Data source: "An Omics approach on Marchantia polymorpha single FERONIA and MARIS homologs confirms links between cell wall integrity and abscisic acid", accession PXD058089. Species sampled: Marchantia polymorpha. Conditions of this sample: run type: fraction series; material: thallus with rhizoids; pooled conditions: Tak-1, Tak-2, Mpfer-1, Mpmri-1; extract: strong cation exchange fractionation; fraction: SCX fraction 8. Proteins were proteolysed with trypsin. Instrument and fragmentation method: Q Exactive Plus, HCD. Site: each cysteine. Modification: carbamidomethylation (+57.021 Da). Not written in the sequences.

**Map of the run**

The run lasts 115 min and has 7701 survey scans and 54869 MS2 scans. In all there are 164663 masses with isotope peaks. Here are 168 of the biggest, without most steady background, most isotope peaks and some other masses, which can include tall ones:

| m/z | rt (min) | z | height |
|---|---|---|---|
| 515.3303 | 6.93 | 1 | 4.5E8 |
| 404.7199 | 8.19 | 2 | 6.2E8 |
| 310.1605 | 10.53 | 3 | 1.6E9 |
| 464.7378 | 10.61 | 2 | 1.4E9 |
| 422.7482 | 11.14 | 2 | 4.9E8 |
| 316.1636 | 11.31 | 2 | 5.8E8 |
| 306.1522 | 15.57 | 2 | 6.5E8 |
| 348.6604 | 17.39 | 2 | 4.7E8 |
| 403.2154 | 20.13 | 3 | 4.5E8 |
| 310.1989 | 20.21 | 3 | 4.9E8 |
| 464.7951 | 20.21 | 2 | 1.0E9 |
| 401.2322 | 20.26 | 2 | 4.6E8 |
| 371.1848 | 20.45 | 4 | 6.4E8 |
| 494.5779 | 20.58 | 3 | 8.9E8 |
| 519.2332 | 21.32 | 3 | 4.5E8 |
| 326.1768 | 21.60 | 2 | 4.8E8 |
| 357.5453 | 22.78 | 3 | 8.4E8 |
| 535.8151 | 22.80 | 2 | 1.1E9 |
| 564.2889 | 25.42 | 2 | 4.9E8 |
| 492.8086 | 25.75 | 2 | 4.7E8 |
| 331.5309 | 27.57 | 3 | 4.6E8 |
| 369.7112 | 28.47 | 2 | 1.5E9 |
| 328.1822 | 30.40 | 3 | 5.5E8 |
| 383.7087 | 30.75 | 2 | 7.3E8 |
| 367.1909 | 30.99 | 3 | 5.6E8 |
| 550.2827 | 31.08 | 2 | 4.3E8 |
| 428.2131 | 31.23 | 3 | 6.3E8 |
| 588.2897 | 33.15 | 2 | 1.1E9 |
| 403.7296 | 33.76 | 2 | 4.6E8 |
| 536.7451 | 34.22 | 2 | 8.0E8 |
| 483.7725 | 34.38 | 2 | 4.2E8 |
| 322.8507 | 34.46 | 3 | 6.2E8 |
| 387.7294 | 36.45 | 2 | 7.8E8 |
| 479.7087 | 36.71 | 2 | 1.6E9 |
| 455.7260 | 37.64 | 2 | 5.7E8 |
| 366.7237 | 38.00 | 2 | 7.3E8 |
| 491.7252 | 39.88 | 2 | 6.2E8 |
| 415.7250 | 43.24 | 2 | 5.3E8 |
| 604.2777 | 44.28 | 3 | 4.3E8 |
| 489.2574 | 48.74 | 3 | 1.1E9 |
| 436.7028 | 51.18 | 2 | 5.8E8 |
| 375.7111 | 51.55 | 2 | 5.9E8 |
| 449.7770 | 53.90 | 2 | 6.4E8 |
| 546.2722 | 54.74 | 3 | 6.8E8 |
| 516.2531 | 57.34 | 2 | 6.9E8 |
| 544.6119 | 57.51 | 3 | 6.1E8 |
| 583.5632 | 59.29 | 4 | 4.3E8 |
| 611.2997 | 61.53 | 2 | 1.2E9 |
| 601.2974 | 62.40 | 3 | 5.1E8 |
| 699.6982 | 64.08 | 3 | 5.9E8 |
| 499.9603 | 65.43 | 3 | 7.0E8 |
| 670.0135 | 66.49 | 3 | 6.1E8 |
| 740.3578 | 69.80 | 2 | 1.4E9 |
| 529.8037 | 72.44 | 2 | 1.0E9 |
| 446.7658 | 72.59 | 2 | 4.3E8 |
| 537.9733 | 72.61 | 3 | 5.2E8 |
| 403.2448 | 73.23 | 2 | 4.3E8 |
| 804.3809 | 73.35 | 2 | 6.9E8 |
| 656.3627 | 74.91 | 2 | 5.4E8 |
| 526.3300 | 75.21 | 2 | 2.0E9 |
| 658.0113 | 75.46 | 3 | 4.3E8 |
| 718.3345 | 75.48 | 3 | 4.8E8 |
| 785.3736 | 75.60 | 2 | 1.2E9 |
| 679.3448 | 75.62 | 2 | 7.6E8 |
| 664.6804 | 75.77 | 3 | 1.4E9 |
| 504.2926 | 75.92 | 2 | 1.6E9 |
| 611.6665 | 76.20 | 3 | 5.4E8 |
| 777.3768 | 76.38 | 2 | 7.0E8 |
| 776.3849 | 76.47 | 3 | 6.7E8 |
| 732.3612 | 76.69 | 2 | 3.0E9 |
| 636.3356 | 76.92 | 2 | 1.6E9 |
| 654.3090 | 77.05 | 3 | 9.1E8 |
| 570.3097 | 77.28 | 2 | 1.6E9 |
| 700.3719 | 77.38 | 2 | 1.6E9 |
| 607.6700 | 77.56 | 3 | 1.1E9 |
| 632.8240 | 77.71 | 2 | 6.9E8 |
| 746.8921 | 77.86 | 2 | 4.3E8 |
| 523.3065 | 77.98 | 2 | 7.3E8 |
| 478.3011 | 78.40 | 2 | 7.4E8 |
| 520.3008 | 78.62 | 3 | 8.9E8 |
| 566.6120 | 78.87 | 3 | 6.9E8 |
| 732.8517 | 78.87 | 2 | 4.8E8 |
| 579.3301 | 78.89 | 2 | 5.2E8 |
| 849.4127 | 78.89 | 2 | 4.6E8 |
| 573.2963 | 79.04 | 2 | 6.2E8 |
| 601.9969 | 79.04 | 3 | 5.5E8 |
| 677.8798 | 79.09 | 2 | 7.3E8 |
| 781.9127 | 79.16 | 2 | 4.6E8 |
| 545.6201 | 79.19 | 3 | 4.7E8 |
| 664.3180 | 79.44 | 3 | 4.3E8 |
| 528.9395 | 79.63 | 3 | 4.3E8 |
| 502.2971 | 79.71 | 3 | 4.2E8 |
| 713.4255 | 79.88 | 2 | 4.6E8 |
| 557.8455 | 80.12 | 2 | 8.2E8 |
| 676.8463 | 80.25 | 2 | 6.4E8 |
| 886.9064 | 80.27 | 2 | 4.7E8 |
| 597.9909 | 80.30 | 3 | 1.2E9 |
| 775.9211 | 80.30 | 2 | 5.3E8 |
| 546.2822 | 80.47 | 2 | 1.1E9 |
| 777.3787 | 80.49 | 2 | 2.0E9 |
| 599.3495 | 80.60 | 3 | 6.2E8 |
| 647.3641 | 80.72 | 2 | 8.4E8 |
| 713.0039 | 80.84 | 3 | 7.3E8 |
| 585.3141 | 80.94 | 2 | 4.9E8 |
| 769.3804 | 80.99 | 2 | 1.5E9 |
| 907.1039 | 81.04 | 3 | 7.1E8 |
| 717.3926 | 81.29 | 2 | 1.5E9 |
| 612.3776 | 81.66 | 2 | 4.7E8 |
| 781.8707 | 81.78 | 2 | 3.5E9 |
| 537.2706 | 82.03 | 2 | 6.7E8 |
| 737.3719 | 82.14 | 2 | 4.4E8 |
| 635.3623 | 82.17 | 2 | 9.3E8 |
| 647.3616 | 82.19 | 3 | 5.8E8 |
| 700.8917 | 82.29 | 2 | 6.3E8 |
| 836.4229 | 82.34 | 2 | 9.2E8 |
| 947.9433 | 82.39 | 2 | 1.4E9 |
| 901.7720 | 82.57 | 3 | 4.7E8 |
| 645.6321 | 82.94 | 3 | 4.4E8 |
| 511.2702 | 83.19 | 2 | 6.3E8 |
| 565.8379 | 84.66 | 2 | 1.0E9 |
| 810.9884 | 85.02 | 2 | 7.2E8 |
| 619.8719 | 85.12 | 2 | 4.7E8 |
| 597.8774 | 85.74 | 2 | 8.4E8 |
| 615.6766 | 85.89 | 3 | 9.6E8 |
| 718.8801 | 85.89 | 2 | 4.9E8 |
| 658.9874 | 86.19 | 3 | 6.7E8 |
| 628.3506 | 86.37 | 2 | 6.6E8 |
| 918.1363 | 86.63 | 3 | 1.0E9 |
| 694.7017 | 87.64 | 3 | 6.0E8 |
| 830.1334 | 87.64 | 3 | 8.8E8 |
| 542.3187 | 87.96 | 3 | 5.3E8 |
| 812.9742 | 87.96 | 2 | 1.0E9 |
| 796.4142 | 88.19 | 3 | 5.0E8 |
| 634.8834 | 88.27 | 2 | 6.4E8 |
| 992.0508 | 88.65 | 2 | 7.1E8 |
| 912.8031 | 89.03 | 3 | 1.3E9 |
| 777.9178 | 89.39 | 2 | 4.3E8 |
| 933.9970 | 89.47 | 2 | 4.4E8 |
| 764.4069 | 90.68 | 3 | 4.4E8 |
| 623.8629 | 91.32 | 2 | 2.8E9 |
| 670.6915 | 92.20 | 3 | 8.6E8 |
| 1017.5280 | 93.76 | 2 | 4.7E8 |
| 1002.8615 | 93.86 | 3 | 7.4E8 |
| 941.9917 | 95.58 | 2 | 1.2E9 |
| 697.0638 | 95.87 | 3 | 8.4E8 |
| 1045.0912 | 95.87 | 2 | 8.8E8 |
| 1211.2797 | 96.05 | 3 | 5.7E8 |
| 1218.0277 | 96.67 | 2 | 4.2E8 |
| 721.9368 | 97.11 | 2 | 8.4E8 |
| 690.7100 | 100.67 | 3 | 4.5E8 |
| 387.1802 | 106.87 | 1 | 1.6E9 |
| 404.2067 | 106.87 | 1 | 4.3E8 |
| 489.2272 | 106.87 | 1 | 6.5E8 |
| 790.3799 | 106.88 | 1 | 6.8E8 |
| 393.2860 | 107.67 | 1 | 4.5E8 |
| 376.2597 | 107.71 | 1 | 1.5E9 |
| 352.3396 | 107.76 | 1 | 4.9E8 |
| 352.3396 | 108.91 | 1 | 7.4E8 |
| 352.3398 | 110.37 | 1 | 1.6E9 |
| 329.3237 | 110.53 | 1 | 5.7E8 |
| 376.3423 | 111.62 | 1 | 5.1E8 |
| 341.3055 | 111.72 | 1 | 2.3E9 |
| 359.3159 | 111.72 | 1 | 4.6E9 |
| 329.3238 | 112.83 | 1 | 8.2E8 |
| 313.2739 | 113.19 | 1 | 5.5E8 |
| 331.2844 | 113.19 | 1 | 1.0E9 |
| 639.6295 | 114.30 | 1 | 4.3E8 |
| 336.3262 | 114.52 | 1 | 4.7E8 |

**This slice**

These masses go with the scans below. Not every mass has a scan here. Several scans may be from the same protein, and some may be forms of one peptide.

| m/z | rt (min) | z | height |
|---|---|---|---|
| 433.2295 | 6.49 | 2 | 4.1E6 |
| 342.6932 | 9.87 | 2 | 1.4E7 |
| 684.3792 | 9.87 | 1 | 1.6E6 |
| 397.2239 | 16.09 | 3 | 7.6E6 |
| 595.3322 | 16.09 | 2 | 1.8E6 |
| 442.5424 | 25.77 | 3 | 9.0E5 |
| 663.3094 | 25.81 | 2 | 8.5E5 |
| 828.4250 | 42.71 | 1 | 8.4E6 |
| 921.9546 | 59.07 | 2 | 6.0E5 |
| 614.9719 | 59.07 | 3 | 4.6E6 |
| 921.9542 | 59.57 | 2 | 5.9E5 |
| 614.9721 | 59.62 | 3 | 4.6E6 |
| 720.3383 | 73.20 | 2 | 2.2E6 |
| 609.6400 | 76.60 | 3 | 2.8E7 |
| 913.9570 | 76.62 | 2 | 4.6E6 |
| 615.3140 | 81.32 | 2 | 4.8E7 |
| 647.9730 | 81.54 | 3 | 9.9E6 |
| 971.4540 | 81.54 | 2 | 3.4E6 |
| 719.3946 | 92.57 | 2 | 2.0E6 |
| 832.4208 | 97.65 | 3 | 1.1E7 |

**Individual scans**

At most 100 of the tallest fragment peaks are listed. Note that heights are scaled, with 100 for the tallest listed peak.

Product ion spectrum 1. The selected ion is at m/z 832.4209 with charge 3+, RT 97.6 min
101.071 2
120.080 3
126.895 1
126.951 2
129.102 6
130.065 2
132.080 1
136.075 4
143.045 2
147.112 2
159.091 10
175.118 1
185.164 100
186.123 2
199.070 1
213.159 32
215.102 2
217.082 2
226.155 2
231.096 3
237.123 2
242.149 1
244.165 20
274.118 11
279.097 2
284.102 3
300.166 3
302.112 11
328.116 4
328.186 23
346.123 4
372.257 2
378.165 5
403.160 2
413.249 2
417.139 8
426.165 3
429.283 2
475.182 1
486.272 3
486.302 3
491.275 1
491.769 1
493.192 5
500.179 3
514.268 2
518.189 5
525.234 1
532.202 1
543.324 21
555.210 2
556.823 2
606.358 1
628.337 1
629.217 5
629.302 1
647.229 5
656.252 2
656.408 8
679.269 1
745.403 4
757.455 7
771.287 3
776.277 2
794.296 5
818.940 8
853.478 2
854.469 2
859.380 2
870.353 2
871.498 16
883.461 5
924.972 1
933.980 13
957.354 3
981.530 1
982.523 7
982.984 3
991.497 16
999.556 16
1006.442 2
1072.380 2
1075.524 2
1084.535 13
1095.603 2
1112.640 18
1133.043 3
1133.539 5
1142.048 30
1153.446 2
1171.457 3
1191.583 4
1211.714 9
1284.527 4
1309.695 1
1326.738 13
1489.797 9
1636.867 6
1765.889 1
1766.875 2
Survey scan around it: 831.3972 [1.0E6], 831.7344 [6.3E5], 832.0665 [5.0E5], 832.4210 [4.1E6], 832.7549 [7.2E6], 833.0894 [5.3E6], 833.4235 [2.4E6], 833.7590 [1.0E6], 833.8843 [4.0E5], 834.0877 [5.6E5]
Marked peaks:
y1 +K: 147.112
y2 +P: 244.165
y3 +K: 372.257
y4 +G: 429.283
y5 +G: 486.302
y6 +G: 543.324
y7 +I: 656.408
y8 +T: 757.455
y9 +N: 871.498
y10 +Q: 999.556
y11 +L: 1112.640
y11(2+): 556.823
y12 +V: 1211.714
y12(2+): 606.358
y13 +D: 1326.738
y14 +Y: 1489.797
y14(2+): 745.403
y15 +F: 1636.867
y15(2+): 818.940
y16(2+) +E: 883.461
y17(2+) +T: 933.980
y18(2+) +D: 991.497
y19(2+) +W: 1084.535
y20(2+) +D: 1142.048
y21(2+) +V: 1191.583
b2 +LV: 213.159
b3 +D: 328.186
b4 +W: 514.268
b7 +DTE: 859.380
b8 +F: 1006.442
b10 +YD: 1284.527
y1-H2O: 129.102
y2-H2O: 226.155
y9-NH3: 854.469
y10-NH3: 982.523
y10-H2O(2+): 491.275
y10-NH3(2+): 491.769
y17-H2O(2+): 924.972
y18-NH3(2+): 982.984
y19-H2O(2+): 1075.524
y20-H2O(2+): 1133.043
y20-NH3(2+): 1133.539
a2: 185.164
a4: 486.272
int GK: 186.123
int DT-H2O: 199.070
int VD: 215.102
int DT: 217.082
int TE: 231.096
int LQ: 242.149
int DW-CO: 274.118
int YD: 279.097
int GGGK: 300.166
int DW: 302.112
int DTE-H2O: 328.116
int DTE: 346.123
int TEF: 378.165
int WDT: 403.160
int DWD: 417.139
int FYD: 426.165
int DTEF: 493.192
int DWDT: 518.189
int FYDV: 525.234
int WDTE: 532.202
int EFYD: 555.210
immonium Q: 101.071
immonium F: 120.080
immonium Y: 136.075
immonium W: 159.091
Sequence: LVDWDTEFYDVLQNTIGGGKPK
Probability correct: 99%
Source protein: Haloacid dehalogenase-like hydrolase domain-containing protein (AXG93_3218s1170, A0A176WJB6)

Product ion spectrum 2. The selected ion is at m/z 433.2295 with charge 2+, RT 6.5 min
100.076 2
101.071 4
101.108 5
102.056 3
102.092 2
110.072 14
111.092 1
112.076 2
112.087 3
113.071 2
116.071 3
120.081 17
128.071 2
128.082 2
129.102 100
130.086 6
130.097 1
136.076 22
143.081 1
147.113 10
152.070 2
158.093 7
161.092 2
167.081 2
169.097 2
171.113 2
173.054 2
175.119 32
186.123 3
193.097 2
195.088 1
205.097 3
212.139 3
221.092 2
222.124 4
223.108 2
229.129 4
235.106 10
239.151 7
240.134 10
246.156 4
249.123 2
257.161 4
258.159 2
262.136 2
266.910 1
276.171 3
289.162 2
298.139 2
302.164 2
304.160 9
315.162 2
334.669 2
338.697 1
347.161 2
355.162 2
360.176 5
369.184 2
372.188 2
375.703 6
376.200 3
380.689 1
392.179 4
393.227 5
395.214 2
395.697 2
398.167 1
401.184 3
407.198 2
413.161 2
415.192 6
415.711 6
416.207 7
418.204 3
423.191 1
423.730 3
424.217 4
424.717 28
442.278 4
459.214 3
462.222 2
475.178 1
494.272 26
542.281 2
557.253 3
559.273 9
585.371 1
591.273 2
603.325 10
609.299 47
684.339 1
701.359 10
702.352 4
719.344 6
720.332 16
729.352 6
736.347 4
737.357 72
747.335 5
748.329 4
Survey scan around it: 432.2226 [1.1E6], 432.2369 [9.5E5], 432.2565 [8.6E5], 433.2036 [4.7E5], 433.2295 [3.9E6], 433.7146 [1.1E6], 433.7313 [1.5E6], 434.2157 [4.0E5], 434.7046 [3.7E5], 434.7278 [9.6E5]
Marked peaks:
y1 +R: 175.119
y2 +A: 246.156
y3 +F: 393.227
y4 +T: 494.272
y5 +D: 609.299
y6 +Q: 737.357
y6(2+): 369.184
b2 +KQ: 257.161
b3 +D: 372.188
y1-NH3: 158.093
y2-NH3: 229.129
y3-NH3: 376.200
y6-H2O: 719.344
y6-NH3: 720.332
y6-H2O(2+): 360.176
b2-H2O: 239.151
b2-NH3: 240.134
b3-NH3: 355.162
a1: 101.108
precursor-NH3(2+): 424.717
int TF: 249.123
immonium Q: 101.071
immonium R-NH3: 112.087
immonium F: 120.081
Sequence: KQDTFAR
Probability correct: 99%
Source protein: ABC transporter domain-containing protein (AXG93_4413s1090, A0A176W398)

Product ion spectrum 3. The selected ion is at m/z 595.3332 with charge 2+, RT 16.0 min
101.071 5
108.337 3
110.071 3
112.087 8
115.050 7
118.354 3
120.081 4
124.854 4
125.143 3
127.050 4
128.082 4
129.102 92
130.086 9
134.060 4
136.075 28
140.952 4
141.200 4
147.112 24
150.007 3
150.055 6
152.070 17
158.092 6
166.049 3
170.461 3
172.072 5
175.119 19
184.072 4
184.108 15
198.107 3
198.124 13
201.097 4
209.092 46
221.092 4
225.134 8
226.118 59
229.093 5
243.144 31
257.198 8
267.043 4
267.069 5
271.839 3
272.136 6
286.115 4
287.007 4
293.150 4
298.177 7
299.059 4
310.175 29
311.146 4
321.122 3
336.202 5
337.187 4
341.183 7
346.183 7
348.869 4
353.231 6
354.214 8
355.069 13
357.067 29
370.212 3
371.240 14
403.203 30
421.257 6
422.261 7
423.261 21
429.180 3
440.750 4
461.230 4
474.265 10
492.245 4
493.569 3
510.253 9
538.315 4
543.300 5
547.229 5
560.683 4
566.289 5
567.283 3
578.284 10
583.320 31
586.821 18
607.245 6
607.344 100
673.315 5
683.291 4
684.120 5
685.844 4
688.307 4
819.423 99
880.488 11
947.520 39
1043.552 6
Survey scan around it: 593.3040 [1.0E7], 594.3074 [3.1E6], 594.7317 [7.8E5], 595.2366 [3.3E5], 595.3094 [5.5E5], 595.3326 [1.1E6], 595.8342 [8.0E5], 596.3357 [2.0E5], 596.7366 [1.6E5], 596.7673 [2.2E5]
Marked peaks:
y1 +K: 147.112
y2 +Y: 310.175
y3 +I: 423.261
y5 +PS: 607.344
y7 +PD: 819.423
y8 +K: 947.520
y8(2+): 474.265
y9(2+) +K: 538.315
b2 +NK: 243.144
b3 +K: 371.240
b5 +PD: 583.320
b8 +PSI: 880.488
b8(2+): 440.750
b9 +Y: 1043.552
y1-H2O: 129.102
y1-NH3: 130.086
y2-NH3: 293.150
b2-H2O: 225.134
b2-NH3: 226.118
b3-H2O: 353.231
b3-NH3: 354.214
b5-NH3: 566.289
precursor-NH3(2+): 586.821
int KK: 257.198
int PSI: 298.177
int KPD: 341.183
int PDPSI: 510.253
int PDPSIY: 673.315
immonium Y: 136.075
Sequence: NKKPDPSIYK
Probability correct: 99%
Source protein: Haloacid dehalogenase-like hydrolase domain-containing protein (AXG93_3218s1170, A0A176WJB6)

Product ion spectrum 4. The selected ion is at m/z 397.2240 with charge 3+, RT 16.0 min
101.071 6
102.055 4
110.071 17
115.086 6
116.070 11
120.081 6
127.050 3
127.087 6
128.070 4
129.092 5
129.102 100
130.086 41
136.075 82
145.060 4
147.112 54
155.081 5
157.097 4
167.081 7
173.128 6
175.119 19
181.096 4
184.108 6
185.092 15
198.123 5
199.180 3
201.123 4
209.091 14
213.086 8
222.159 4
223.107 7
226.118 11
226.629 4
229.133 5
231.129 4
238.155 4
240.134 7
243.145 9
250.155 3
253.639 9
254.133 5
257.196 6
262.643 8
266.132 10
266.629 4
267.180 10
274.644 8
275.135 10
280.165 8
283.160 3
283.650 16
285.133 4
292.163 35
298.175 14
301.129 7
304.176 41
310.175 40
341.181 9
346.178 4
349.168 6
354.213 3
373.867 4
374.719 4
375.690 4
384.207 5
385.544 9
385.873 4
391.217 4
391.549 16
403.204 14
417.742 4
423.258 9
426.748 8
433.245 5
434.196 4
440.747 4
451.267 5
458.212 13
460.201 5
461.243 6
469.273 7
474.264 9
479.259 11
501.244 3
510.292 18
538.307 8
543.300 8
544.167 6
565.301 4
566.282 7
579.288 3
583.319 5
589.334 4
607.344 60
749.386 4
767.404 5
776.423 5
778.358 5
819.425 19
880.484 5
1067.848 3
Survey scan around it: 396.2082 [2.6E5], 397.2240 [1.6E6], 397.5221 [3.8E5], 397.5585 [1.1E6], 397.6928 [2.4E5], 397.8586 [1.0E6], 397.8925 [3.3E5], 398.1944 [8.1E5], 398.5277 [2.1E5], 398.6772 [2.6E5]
Same neutral mass as scan 3, at another charge and at about the same time. The peaks in common include scan 3's b8(2+), y1, y2, y3, y5, y7, y8(2+) and y9(2+).
Marked peaks:
y1 +K: 147.112
y2 +Y: 310.175
y3 +I: 423.258
y4 +S: 510.292
y5 +P: 607.344
y5(2+): 304.176
y7 +PD: 819.425
y8(2+) +K: 474.264
y9(2+) +K: 538.307
b2 +NK: 243.145
b5 +KPD: 583.319
b5(2+): 292.163
b7 +PS: 767.404
b7(2+): 384.207
b8 +I: 880.484
b8(2+): 440.747
y1-H2O: 129.102
y1-NH3: 130.086
y5-H2O: 589.334
b2-NH3: 226.118
b3-NH3: 354.213
b4-NH3: 451.267
b5-H2O(2+): 283.160
b5-NH3(2+): 283.650
b7-H2O: 749.386
b7-NH3(2+): 375.690
precursor-H2O(3+): 391.217
precursor-NH3(3+): 391.549
int PS-CO: 157.097
int PS-H2O: 167.081
int SI-CO: 173.128
int PS: 185.092
int SI: 201.123
int PD: 213.086
int KK: 257.196
int PSI-H2O: 280.165
int PSI: 298.175
int KPD: 341.181
int KKPD: 469.273
immonium Y: 136.075
Sequence: NKKPDPSIYK
Probability correct: 99%
Source protein: Haloacid dehalogenase-like hydrolase domain-containing protein (AXG93_3218s1170, A0A176WJB6)

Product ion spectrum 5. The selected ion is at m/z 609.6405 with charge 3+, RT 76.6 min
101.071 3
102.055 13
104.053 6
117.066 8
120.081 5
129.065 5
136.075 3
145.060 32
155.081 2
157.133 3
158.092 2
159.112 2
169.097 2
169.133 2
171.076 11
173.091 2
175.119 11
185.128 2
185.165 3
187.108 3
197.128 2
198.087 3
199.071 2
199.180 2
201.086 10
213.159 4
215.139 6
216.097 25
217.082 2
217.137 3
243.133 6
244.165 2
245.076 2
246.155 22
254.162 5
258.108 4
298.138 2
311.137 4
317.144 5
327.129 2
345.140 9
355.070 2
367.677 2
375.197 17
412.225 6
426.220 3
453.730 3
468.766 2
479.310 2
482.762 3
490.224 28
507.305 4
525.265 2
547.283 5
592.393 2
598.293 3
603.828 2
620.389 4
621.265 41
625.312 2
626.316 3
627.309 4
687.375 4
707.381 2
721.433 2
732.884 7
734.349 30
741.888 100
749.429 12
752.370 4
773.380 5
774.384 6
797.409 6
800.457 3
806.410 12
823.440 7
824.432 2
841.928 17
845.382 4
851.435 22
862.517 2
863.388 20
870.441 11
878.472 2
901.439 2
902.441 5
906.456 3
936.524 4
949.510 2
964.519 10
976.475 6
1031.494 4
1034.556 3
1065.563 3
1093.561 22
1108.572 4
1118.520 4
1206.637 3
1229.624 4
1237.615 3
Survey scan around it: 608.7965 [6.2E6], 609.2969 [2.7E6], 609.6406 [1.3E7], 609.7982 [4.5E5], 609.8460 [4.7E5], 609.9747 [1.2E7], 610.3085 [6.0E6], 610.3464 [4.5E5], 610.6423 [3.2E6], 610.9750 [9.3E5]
Marked peaks:
y1 +R: 175.119
y2 +A: 246.155
y3 +E: 375.197
y4 +D: 490.224
y5 +M: 621.265
y5(2+): 311.137
y6 +L: 734.349
y6(2+): 367.677
y7 +E: 863.388
y8 +L: 976.475
y11 +PGV: 1229.624
y13(2+) +PR: 741.888
y14(2+) +E: 806.410
y15(2+) +A: 841.928
y16(2+) +G: 870.441
b2 +SG: 145.060
b3 +A: 216.097
b4 +E: 345.140
b6 +PR: 598.293
b8 +PG: 752.370
b9 +V: 851.435
b9(2+): 426.220
b10 +L: 964.519
b10(2+): 482.762
b11 +E: 1093.561
b11(2+): 547.283
b12 +L: 1206.637
b12(2+): 603.828
y1-NH3: 158.092
y7-H2O: 845.382
y13-H2O(2+): 732.884
y14-H2O(2+): 797.409
b3-H2O: 198.087
b4-H2O: 327.129
a2: 117.066
a4: 317.144
a9: 823.440
a10: 936.524
a11: 1065.563
int GA-CO: 101.071
int GA: 129.065
int PG: 155.081
int AE-CO: 173.091
int VL-CO: 185.165
int AE: 201.086
int VL: 213.159
int LE-CO: 215.139
int DE-CO: 217.082
int LE: 243.133
int DE: 245.076
int PR: 254.162
int GAE: 258.108
int AEP: 298.138
int PRPGV: 507.305
int PRPGVL: 620.389
immonium E: 102.055
immonium M: 104.053
Sequence: SGAEPRPGVLELMDEAR
Probability correct: 99%
Source protein: Haloacid dehalogenase-like hydrolase domain-containing protein (AXG93_3218s1170, A0A176WJB6)

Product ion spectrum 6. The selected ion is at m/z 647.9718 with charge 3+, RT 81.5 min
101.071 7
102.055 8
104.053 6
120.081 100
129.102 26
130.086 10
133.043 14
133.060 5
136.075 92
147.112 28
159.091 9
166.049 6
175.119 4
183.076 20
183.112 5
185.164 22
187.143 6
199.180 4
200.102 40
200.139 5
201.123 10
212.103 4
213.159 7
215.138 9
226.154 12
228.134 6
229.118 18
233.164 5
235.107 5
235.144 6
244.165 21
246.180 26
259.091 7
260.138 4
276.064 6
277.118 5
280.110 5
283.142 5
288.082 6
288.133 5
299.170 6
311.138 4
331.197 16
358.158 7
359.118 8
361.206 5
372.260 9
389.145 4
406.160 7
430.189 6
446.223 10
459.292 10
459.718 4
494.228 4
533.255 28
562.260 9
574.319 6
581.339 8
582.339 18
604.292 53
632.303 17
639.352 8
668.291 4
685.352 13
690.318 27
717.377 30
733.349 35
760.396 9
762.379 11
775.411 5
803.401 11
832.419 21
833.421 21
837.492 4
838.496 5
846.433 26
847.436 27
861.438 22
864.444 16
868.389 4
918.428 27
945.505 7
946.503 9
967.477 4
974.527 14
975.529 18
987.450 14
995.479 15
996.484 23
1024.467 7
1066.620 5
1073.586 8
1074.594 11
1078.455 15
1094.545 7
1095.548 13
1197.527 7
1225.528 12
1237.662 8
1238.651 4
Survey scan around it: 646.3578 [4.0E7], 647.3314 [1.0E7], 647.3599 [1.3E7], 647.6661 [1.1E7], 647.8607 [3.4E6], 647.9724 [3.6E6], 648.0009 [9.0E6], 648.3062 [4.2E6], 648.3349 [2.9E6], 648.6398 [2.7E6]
Marked peaks:
y1 +K: 147.112
y2 +V: 246.180
y3 +D: 361.206
y5 +GD: 533.255
y6 +A: 604.292
y7 +L: 717.377
y8 +F: 864.444
y9 +C: 1024.467
b4: 562.260
b5 +Q: 690.318
b6 +L: 803.401
b7 +D: 918.428
b7(2+): 459.718
b8 +C: 1078.455
b9 +F: 1225.528
y1-H2O: 129.102
y1-NH3: 130.086
y8-H2O: 846.433
a1: 102.055
a6: 775.411
a9: 1197.527
int GDD: 288.082
int AGDD: 359.118
int LDC: 389.145
immonium Q: 101.071
immonium F: 120.081
immonium C(cam): 133.043
y8-H2O 13C: 847.436
Sequence: ERFEQLDCFLAGDDVK
Probability correct: 99%
Source protein: Haloacid dehalogenase-like hydrolase domain-containing protein (AXG93_3218s1170, A0A176WJB6)
Probable second peptide in the scan: KAQVEEFYVITWDSPK (3+, m/z 647.33): b2 200.139, y2 244.165, y3 331.197, y4 446.223, y5 632.303, b6 685.352, y6 733.349, b7 832.419, y8 945.505, b8 995.479, b9 1094.545

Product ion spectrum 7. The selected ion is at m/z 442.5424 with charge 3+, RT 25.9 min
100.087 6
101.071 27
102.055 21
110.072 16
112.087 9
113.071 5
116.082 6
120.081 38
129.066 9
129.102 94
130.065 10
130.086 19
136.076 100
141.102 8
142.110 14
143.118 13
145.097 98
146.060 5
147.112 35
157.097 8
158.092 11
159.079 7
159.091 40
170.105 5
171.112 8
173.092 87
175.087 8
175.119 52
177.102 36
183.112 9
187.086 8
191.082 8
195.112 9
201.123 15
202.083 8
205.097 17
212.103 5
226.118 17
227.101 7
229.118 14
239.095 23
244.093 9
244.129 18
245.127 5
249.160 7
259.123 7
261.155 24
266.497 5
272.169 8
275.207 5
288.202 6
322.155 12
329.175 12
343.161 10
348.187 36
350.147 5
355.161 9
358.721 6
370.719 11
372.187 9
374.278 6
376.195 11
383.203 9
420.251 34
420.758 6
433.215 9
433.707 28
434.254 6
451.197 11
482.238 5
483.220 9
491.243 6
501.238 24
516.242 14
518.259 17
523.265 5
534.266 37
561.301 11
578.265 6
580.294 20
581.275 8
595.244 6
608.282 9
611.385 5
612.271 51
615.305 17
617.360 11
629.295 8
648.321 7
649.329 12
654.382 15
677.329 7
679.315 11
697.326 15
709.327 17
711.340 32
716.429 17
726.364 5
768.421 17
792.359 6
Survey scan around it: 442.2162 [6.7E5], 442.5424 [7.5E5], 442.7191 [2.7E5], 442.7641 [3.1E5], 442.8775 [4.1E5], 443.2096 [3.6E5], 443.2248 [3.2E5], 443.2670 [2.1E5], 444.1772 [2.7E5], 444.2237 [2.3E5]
Marked peaks:
y1 +K: 147.112
y2 +N: 261.155
y3 +S: 348.187
y4 +W: 534.266
y5 +Y: 697.326
b2 +KD: 244.129
b3 +Q: 372.187
y1-H2O: 129.102
y1-NH3: 130.086
y4-NH3(2+): 259.123
y5-H2O: 679.315
b2-H2O: 226.118
b2-NH3: 227.101
b3-NH3: 355.161
b4-H2O: 483.220
immonium Q: 101.071
immonium E: 102.055
immonium Y: 136.076
immonium W: 159.091
Sequence: KDQEQYWSNK
Probability correct: 99%
Source protein: ABC transporter domain-containing protein (AXG93_4413s1090, A0A176W398)

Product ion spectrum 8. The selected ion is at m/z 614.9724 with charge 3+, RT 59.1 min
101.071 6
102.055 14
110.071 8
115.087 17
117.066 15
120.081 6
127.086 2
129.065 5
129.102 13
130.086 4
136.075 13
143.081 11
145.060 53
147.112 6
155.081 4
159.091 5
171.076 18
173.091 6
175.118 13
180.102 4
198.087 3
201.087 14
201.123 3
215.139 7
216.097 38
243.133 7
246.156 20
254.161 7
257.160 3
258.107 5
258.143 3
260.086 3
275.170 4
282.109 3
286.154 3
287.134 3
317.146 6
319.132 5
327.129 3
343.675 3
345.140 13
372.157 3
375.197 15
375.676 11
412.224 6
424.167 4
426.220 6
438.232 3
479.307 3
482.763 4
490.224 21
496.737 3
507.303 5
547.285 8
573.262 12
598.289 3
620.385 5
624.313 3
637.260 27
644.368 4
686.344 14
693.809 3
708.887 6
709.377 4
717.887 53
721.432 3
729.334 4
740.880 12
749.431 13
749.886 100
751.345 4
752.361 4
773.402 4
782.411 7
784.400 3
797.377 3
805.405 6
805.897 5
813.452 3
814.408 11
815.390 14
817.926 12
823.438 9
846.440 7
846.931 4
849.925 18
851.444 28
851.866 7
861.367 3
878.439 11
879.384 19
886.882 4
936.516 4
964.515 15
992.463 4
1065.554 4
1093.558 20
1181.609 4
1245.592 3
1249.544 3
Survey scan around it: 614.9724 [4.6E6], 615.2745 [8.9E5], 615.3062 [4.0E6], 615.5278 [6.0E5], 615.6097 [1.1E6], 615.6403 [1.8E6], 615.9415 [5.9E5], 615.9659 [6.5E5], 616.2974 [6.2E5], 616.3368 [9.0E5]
Relative to scan 5, this peptide measures about 16.00 Da heavier. Recurring here: that scan's b10, b10(2+), b11, b11(2+), y1, y2, y3 and y4. Moved by the same mass, divided by the ion's charge: scan 5's y5 to 637.260, y5(2+) to 319.132, y6(2+) to 375.676, y7 to 879.384, y8 to 992.463.
Marked peaks:
y1 +R: 175.118
y2 +A: 246.156
y3 +E: 375.197
y4 +D: 490.224
y5 +M(+15.99): 637.260
y5(2+): 319.132
y6(2+) +L: 375.676
y7 +E: 879.384
y8 +L: 992.463
y8(2+): 496.737
y13(2+): 749.886
y14(2+) +E: 814.408
y15(2+) +A: 849.925
y16(2+) +G: 878.439
b2 +SG: 145.060
b3 +A: 216.097
b4 +E: 345.140
b6 +PR: 598.289
b8 +PG: 752.361
b9 +V: 851.444
b9(2+): 426.220
b10 +L: 964.515
b10(2+): 482.763
b11 +E: 1093.558
b11(2+): 547.285
y5-CH4SO: 573.262
y5-CH4SO(2+): 287.134
y6-CH4SO: 686.344
y6-CH4SO(2+): 343.675
y7-CH4SO: 815.390
y7-H2O: 861.367
y11-CH4SO: 1181.609
y13-CH4SO(2+): 717.887
y13-H2O(2+): 740.880
y14-CH4SO(2+): 782.411
y14-H2O(2+): 805.405
y14-NH3(2+): 805.897
y15-CH4SO(2+): 817.926
y16-CH4SO(2+): 846.440
b3-H2O: 198.087
b4-H2O: 327.129
a2: 117.066
a4: 317.146
a9: 823.438
int GA-CO: 101.071
int PG-CO: 127.086
int GA: 129.065
int PG: 155.081
int AE-CO: 173.091
int AE: 201.087
int LE-CO: 215.139
int LE: 243.133
int PR: 254.161
int GAE: 258.107
int PRPGV: 507.303
int PRPGVL: 620.385
immonium E: 102.055
Sequence: SGAEPRPGVLELM(+15.99)DEAR
Probability correct: 99%
Source protein: Haloacid dehalogenase-like hydrolase domain-containing protein (AXG93_3218s1170, A0A176WJB6)

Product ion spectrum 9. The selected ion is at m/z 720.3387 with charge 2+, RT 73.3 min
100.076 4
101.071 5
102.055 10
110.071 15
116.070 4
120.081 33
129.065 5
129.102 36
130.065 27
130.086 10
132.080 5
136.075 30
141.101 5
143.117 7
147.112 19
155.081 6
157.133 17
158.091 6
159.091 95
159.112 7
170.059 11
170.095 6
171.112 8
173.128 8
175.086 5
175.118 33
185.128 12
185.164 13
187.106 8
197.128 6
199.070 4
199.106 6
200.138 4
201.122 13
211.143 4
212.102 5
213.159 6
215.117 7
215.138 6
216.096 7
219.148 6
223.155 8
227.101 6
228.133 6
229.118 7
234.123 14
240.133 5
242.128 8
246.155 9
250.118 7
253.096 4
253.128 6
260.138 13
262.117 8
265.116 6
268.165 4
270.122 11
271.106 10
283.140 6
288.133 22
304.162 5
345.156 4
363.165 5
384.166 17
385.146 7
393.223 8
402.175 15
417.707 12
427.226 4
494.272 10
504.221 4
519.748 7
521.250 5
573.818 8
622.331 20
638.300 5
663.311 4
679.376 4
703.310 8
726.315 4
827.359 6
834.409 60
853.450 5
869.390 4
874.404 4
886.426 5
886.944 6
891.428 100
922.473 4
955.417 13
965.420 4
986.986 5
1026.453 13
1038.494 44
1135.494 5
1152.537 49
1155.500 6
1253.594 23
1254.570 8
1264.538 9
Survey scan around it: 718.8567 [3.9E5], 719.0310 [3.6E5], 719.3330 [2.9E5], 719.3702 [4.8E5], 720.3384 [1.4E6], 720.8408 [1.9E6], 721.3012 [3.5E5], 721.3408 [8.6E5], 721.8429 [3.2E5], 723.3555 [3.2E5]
Marked peaks:
y1 +R: 175.118
y2 +A: 246.155
y3 +F: 393.223
y4 +T: 494.272
y5 +Q: 622.331
y7 +PD: 834.409
y7(2+): 417.707
y8 +G: 891.428
y9 +F: 1038.494
y9(2+): 519.748
y10 +N: 1152.537
y11 +T: 1253.594
b2 +WT: 288.133
b3 +N: 402.175
b6 +FGP: 703.310
y1-NH3: 158.091
y8-NH3: 874.404
b2-H2O: 270.122
b3-H2O: 384.166
b3-NH3: 385.146
a2: 260.138
int GP: 155.081
int TN: 216.096
int NF-CO: 234.123
int NF: 262.117
int TNF-H2O: 345.156
int TNF: 363.165
immonium Q: 101.071
immonium F: 120.081
immonium W: 159.091
Sequence: WTNFGPDQTFAR
Probability correct: 99%
Source protein: ABC transporter domain-containing protein (AXG93_4413s1090, A0A176W398)

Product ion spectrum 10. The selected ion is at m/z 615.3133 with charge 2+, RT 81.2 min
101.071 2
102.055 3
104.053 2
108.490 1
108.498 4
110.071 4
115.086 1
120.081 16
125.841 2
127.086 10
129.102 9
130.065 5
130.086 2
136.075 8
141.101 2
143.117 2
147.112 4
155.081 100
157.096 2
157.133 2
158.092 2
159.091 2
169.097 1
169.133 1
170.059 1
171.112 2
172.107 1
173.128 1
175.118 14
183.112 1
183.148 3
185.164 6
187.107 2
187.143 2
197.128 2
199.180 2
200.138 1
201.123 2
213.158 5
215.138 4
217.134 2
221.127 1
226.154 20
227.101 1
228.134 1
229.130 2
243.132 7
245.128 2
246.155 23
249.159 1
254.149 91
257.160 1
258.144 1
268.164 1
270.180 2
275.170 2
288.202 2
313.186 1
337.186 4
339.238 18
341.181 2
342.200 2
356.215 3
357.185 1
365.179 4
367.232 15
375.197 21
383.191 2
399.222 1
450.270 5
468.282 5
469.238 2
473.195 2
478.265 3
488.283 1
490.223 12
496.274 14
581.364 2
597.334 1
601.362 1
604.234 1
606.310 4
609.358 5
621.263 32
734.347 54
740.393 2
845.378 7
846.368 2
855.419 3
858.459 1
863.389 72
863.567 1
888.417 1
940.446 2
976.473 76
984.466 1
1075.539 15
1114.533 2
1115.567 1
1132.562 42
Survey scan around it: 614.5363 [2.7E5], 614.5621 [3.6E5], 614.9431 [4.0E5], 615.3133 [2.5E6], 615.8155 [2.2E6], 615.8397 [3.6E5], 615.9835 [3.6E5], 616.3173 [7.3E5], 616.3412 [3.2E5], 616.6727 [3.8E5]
Relative to scan 5, this peptide measures about 597.29 Da lighter. Recurring here: that scan's y1, y2, y3, y4, y5, y6, y7 and y8. Moved by the same mass: scan 5's b8 to 155.081 (b2 here), b9 to 254.149 (b3 here), b10 to 367.232 (b4 here), b11 to 496.274 (b5 here), b12 to 609.358 (b6 here).
Marked peaks:
y1 +R: 175.118
y2 +A: 246.155
y3 +E: 375.197
y4 +D: 490.223
y5 +M: 621.263
y6 +L: 734.347
y7 +E: 863.389
y8 +L: 976.473
y9 +V: 1075.539
y10 +G: 1132.562
b2 +PG: 155.081
b3 +V: 254.149
b4 +L: 367.232
b5 +E: 496.274
b6 +L: 609.358
b7 +M: 740.393
b8 +D: 855.419
b9 +E: 984.466
y1-NH3: 158.092
y2-NH3: 229.130
y3-H2O: 357.185
y4-NH3: 473.195
y5-NH3: 604.234
y7-H2O: 845.378
y7-NH3: 846.368
b5-H2O: 478.265
a2: 127.086
a3: 226.154
a4: 339.238
a5: 468.282
a6: 581.364
precursor-H2O(2+): 606.310
int GV-CO: 129.102
int GV: 157.096
int VL-CO: 185.164
int VL: 213.158
int LE-CO: 215.138
int LE: 243.132
int GVL: 270.180
int VLE: 342.200
int LEL: 356.215
int GVLE: 399.222
immonium E: 102.055
immonium M: 104.053
Sequence: PGVLELMDEAR
Probability correct: 99%
Source protein: Haloacid dehalogenase-like hydrolase domain-containing protein (AXG93_3218s1170, A0A176WJB6)

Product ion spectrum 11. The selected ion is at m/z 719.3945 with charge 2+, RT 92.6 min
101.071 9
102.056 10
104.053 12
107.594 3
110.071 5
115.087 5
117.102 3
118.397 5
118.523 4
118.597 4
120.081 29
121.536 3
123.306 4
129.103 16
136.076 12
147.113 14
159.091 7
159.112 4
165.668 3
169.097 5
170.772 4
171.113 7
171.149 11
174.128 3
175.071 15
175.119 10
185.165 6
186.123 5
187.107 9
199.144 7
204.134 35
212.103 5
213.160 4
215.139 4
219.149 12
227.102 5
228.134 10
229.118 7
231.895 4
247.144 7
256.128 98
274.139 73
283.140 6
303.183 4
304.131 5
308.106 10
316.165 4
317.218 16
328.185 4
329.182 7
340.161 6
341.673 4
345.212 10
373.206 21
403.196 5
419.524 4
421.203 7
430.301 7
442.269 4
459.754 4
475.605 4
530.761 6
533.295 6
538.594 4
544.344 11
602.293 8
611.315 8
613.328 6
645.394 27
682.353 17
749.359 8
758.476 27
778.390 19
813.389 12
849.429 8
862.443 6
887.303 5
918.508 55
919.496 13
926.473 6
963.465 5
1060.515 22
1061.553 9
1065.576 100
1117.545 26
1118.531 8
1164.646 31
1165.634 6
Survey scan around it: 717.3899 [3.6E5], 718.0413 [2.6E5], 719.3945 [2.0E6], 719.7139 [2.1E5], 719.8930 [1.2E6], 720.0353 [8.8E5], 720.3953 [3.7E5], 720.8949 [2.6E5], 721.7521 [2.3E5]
Marked peaks:
y1 +K: 147.113
y2 +G: 204.134
y3 +L: 317.218
y4 +L: 430.301
y5 +N: 544.344
y6 +T: 645.394
y7 +L: 758.476
y8 +C: 918.508
y8(2+): 459.754
y9 +F: 1065.576
y9(2+): 533.295
y10 +V: 1164.646
b2 +SS: 175.071
b3 +V: 274.139
b4 +V: 373.206
y1-H2O: 129.103
y2-H2O: 186.123
y2-NH3: 187.107
b3-H2O: 256.128
a4: 345.212
int LG: 171.113
int VV-CO: 171.149
int VV: 199.144
int LT: 215.139
int VF-CO: 219.149
int NL: 228.134
int VF: 247.144
int FC: 308.106
int LTN: 329.182
int LTNL: 442.269
immonium F: 120.081
Sequence: SSVVFCLTNLLGK
Probability correct: 99%
Source protein: Haloacid dehalogenase-like hydrolase domain-containing protein (AXG93_3218s1170, A0A176WJB6)

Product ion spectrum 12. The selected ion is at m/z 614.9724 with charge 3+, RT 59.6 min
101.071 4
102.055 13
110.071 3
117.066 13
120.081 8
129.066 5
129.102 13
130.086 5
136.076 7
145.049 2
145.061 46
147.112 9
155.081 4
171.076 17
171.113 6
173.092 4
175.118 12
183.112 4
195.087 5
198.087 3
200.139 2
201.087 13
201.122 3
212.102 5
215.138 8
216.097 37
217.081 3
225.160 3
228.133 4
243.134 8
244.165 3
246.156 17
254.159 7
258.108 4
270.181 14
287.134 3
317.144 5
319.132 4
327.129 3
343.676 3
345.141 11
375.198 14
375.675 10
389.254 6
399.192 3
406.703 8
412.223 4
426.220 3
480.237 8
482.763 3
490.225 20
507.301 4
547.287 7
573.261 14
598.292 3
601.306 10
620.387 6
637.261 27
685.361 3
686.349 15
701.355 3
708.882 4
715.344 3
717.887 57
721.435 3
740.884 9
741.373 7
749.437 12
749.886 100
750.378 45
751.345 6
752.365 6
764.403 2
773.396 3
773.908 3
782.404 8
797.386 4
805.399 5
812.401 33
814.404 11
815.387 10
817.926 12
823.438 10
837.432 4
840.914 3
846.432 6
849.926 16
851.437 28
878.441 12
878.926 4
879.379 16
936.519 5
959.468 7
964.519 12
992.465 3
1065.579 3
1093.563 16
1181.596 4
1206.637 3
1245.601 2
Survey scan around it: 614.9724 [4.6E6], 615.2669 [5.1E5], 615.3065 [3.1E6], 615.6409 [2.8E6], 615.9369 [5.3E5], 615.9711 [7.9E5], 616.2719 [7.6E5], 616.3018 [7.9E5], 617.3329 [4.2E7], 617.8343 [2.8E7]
Same precursor as scan 8. Recurring here: that scan's y5(2+), y6(2+), y7, y8, y13(2+), y14(2+), y15(2+) and y16(2+).
Marked peaks:
y1 +R: 175.118
y2 +A: 246.156
y3 +E: 375.198
y4 +D: 490.225
y5 +M(+15.99): 637.261
y5(2+): 319.132
y6(2+) +L: 375.675
y7 +E: 879.379
y8 +L: 992.465
y11 +PGV: 1245.601
y12(2+) +R: 701.355
y13(2+) +P: 749.886
y14(2+) +E: 814.404
y15(2+) +A: 849.926
y16(2+) +G: 878.441
b2 +SG: 145.061
b3 +A: 216.097
b4 +E: 345.141
b6 +PR: 598.292
b8 +PG: 752.365
b9 +V: 851.437
b9(2+): 426.220
b10 +L: 964.519
b10(2+): 482.763
b11 +E: 1093.563
b11(2+): 547.287
b12 +L: 1206.637
y5-CH4SO: 573.261
y5-CH4SO(2+): 287.134
y6-CH4SO: 686.349
y6-CH4SO(2+): 343.676
y7-CH4SO: 815.387
y13-CH4SO(2+): 717.887
y13-H2O(2+): 740.884
y13-NH3(2+): 741.373
y14-CH4SO(2+): 782.404
y14-H2O(2+): 805.399
y15-CH4SO(2+): 817.926
y15-H2O(2+): 840.914
y16-CH4SO(2+): 846.432
b3-H2O: 198.087
b4-H2O: 327.129
a2: 117.066
a4: 317.144
a9: 823.438
a10: 936.519
int GA-CO: 101.071
int GA: 129.066
int PG: 155.081
int AE-CO: 173.092
int AE: 201.087
int LE-CO: 215.138
int LE: 243.134
int PR: 254.159
int GAE: 258.108
int GVL: 270.181
int PRPGV: 507.301
int PRPGVL: 620.387
immonium E: 102.055
Sequence: SGAEPRPGVLELM(+15.99)DEAR
Probability correct: 99%
Source protein: Haloacid dehalogenase-like hydrolase domain-containing protein (AXG93_3218s1170, A0A176WJB6)

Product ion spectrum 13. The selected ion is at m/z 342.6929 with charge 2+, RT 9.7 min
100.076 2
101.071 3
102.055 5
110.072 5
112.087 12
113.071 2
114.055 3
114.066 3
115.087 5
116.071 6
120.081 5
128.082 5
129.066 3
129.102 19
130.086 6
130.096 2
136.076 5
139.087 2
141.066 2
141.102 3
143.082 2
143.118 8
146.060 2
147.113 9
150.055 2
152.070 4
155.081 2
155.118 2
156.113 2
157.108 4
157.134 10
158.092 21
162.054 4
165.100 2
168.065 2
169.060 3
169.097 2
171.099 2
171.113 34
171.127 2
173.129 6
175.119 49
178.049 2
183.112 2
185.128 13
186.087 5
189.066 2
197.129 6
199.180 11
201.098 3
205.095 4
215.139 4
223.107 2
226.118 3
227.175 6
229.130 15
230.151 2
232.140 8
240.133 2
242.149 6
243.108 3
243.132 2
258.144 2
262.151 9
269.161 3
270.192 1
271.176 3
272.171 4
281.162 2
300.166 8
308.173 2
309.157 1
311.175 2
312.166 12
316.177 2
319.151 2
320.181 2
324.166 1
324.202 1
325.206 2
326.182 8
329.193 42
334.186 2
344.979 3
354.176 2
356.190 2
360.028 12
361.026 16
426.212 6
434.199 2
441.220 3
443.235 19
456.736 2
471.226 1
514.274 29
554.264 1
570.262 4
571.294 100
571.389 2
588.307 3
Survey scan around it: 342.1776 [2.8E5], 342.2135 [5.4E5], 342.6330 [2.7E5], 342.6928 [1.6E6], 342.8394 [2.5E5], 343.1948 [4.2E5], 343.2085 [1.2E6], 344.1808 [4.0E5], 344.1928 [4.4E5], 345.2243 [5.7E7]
Marked peaks:
y1 +R: 175.119
y2 +G: 232.140
y3 +P: 329.193
y4 +N: 443.235
y5 +A: 514.274
y6 +G: 571.294
b2 +LG: 171.113
b3 +A: 242.149
b4 +N: 356.190
y1-H2O: 157.108
y1-NH3: 158.092
y3-NH3: 312.166
y4-NH3: 426.212
y6-NH3: 554.264
a2: 143.118
int GA-CO: 101.071
int GA: 129.066
int PG: 155.081
int AN: 186.087
int GAN: 243.108
immonium R-NH3: 112.087
Sequence: LGANPGR
Probability correct: 99%
Source protein: Haloacid dehalogenase-like hydrolase domain-containing protein (AXG93_3218s1170, A0A176WJB6)

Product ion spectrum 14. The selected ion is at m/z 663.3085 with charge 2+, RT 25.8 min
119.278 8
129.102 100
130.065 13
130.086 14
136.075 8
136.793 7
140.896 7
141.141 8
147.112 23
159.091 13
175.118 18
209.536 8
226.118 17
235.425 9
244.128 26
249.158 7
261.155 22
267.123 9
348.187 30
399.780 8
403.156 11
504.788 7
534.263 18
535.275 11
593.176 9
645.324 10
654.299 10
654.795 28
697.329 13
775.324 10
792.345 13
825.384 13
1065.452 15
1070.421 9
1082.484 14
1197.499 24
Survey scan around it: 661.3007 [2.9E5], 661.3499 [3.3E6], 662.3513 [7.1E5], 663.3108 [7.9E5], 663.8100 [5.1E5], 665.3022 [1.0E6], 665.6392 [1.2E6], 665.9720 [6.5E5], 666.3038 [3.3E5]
The same neutral mass as scan 7, in a different charge state and at about the same time. The peaks in common include that scan's b2, y1, y2, y3, y4 and y5.
Marked peaks:
y1 +K: 147.112
y2 +N: 261.155
y3 +S: 348.187
y4 +W: 534.263
y5 +Y: 697.329
y6 +Q: 825.384
y8 +QE: 1082.484
y9 +D: 1197.499
b2 +KD: 244.128
b6: 792.345
b8 +WS: 1065.452
y1-H2O: 129.102
y1-NH3: 130.086
b2-H2O: 226.118
b6-NH3: 775.324
precursor-H2O(2+): 654.299
precursor-NH3(2+): 654.795
immonium Y: 136.075
immonium W: 159.091
Sequence: KDQEQYWSNK
Probability correct: 99%
Source protein: ABC transporter domain-containing protein (AXG93_4413s1090, A0A176W398)

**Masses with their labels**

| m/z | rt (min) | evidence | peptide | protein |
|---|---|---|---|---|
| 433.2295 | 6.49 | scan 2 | KQDTFAR | ABC transporter domain-containing protein (A0A176W398) |
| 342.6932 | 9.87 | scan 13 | LGANPGR | Haloacid dehalogenase-like hydrolase domain-containing protein (A0A176WJB6) |
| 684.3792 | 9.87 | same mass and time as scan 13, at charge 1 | LGANPGR | Haloacid dehalogenase-like hydrolase domain-containing protein (A0A176WJB6) |
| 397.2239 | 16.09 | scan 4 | NKKPDPSIYK | Haloacid dehalogenase-like hydrolase domain-containing protein (A0A176WJB6) |
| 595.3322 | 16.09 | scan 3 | NKKPDPSIYK | Haloacid dehalogenase-like hydrolase domain-containing protein (A0A176WJB6) |
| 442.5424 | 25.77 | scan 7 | KDQEQYWSNK | ABC transporter domain-containing protein (A0A176W398) |
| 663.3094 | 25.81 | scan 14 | KDQEQYWSNK | ABC transporter domain-containing protein (A0A176W398) |
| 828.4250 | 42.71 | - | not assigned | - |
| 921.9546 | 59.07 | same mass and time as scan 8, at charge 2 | SGAEPRPGVLELM(+15.99)DEAR | Haloacid dehalogenase-like hydrolase domain-containing protein (A0A176WJB6) |
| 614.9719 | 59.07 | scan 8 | SGAEPRPGVLELM(+15.99)DEAR | Haloacid dehalogenase-like hydrolase domain-containing protein (A0A176WJB6) |
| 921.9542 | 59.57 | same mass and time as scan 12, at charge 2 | SGAEPRPGVLELM(+15.99)DEAR | Haloacid dehalogenase-like hydrolase domain-containing protein (A0A176WJB6) |
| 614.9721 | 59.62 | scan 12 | SGAEPRPGVLELM(+15.99)DEAR | Haloacid dehalogenase-like hydrolase domain-containing protein (A0A176WJB6) |
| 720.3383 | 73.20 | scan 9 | WTNFGPDQTFAR | ABC transporter domain-containing protein (A0A176W398) |
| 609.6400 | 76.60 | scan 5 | SGAEPRPGVLELMDEAR | Haloacid dehalogenase-like hydrolase domain-containing protein (A0A176WJB6) |
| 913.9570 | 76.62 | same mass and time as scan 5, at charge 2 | SGAEPRPGVLELMDEAR | Haloacid dehalogenase-like hydrolase domain-containing protein (A0A176WJB6) |
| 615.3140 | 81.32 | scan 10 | PGVLELMDEAR | Haloacid dehalogenase-like hydrolase domain-containing protein (A0A176WJB6) |
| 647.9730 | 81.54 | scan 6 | ERFEQLDCFLAGDDVK | Haloacid dehalogenase-like hydrolase domain-containing protein (A0A176WJB6) |
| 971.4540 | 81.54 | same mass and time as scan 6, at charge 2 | ERFEQLDCFLAGDDVK | Haloacid dehalogenase-like hydrolase domain-containing protein (A0A176WJB6) |
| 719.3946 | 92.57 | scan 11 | SSVVFCLTNLLGK | Haloacid dehalogenase-like hydrolase domain-containing protein (A0A176WJB6) |
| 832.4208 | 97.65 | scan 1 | LVDWDTEFYDVLQNTIGGGKPK | Haloacid dehalogenase-like hydrolase domain-containing protein (A0A176WJB6) |

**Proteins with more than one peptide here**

- Scans 1, 3, 4, 5, 6, 8, 10, 11, 12 and 13: 7 peptides of Haloacid dehalogenase-like hydrolase domain-containing protein (AXG93_3218s1170, A0A176WJB6). These scans cover residues 133-154, 201-217, 232-270 and 276-282 of its 345 residues.
- Scans 2, 7, 9 and 14: 3 peptides of ABC transporter domain-containing protein (AXG93_4413s1090, A0A176W398). These scans cover residues 48-59, 493-502 and 1017-1023 of its 1539 residues.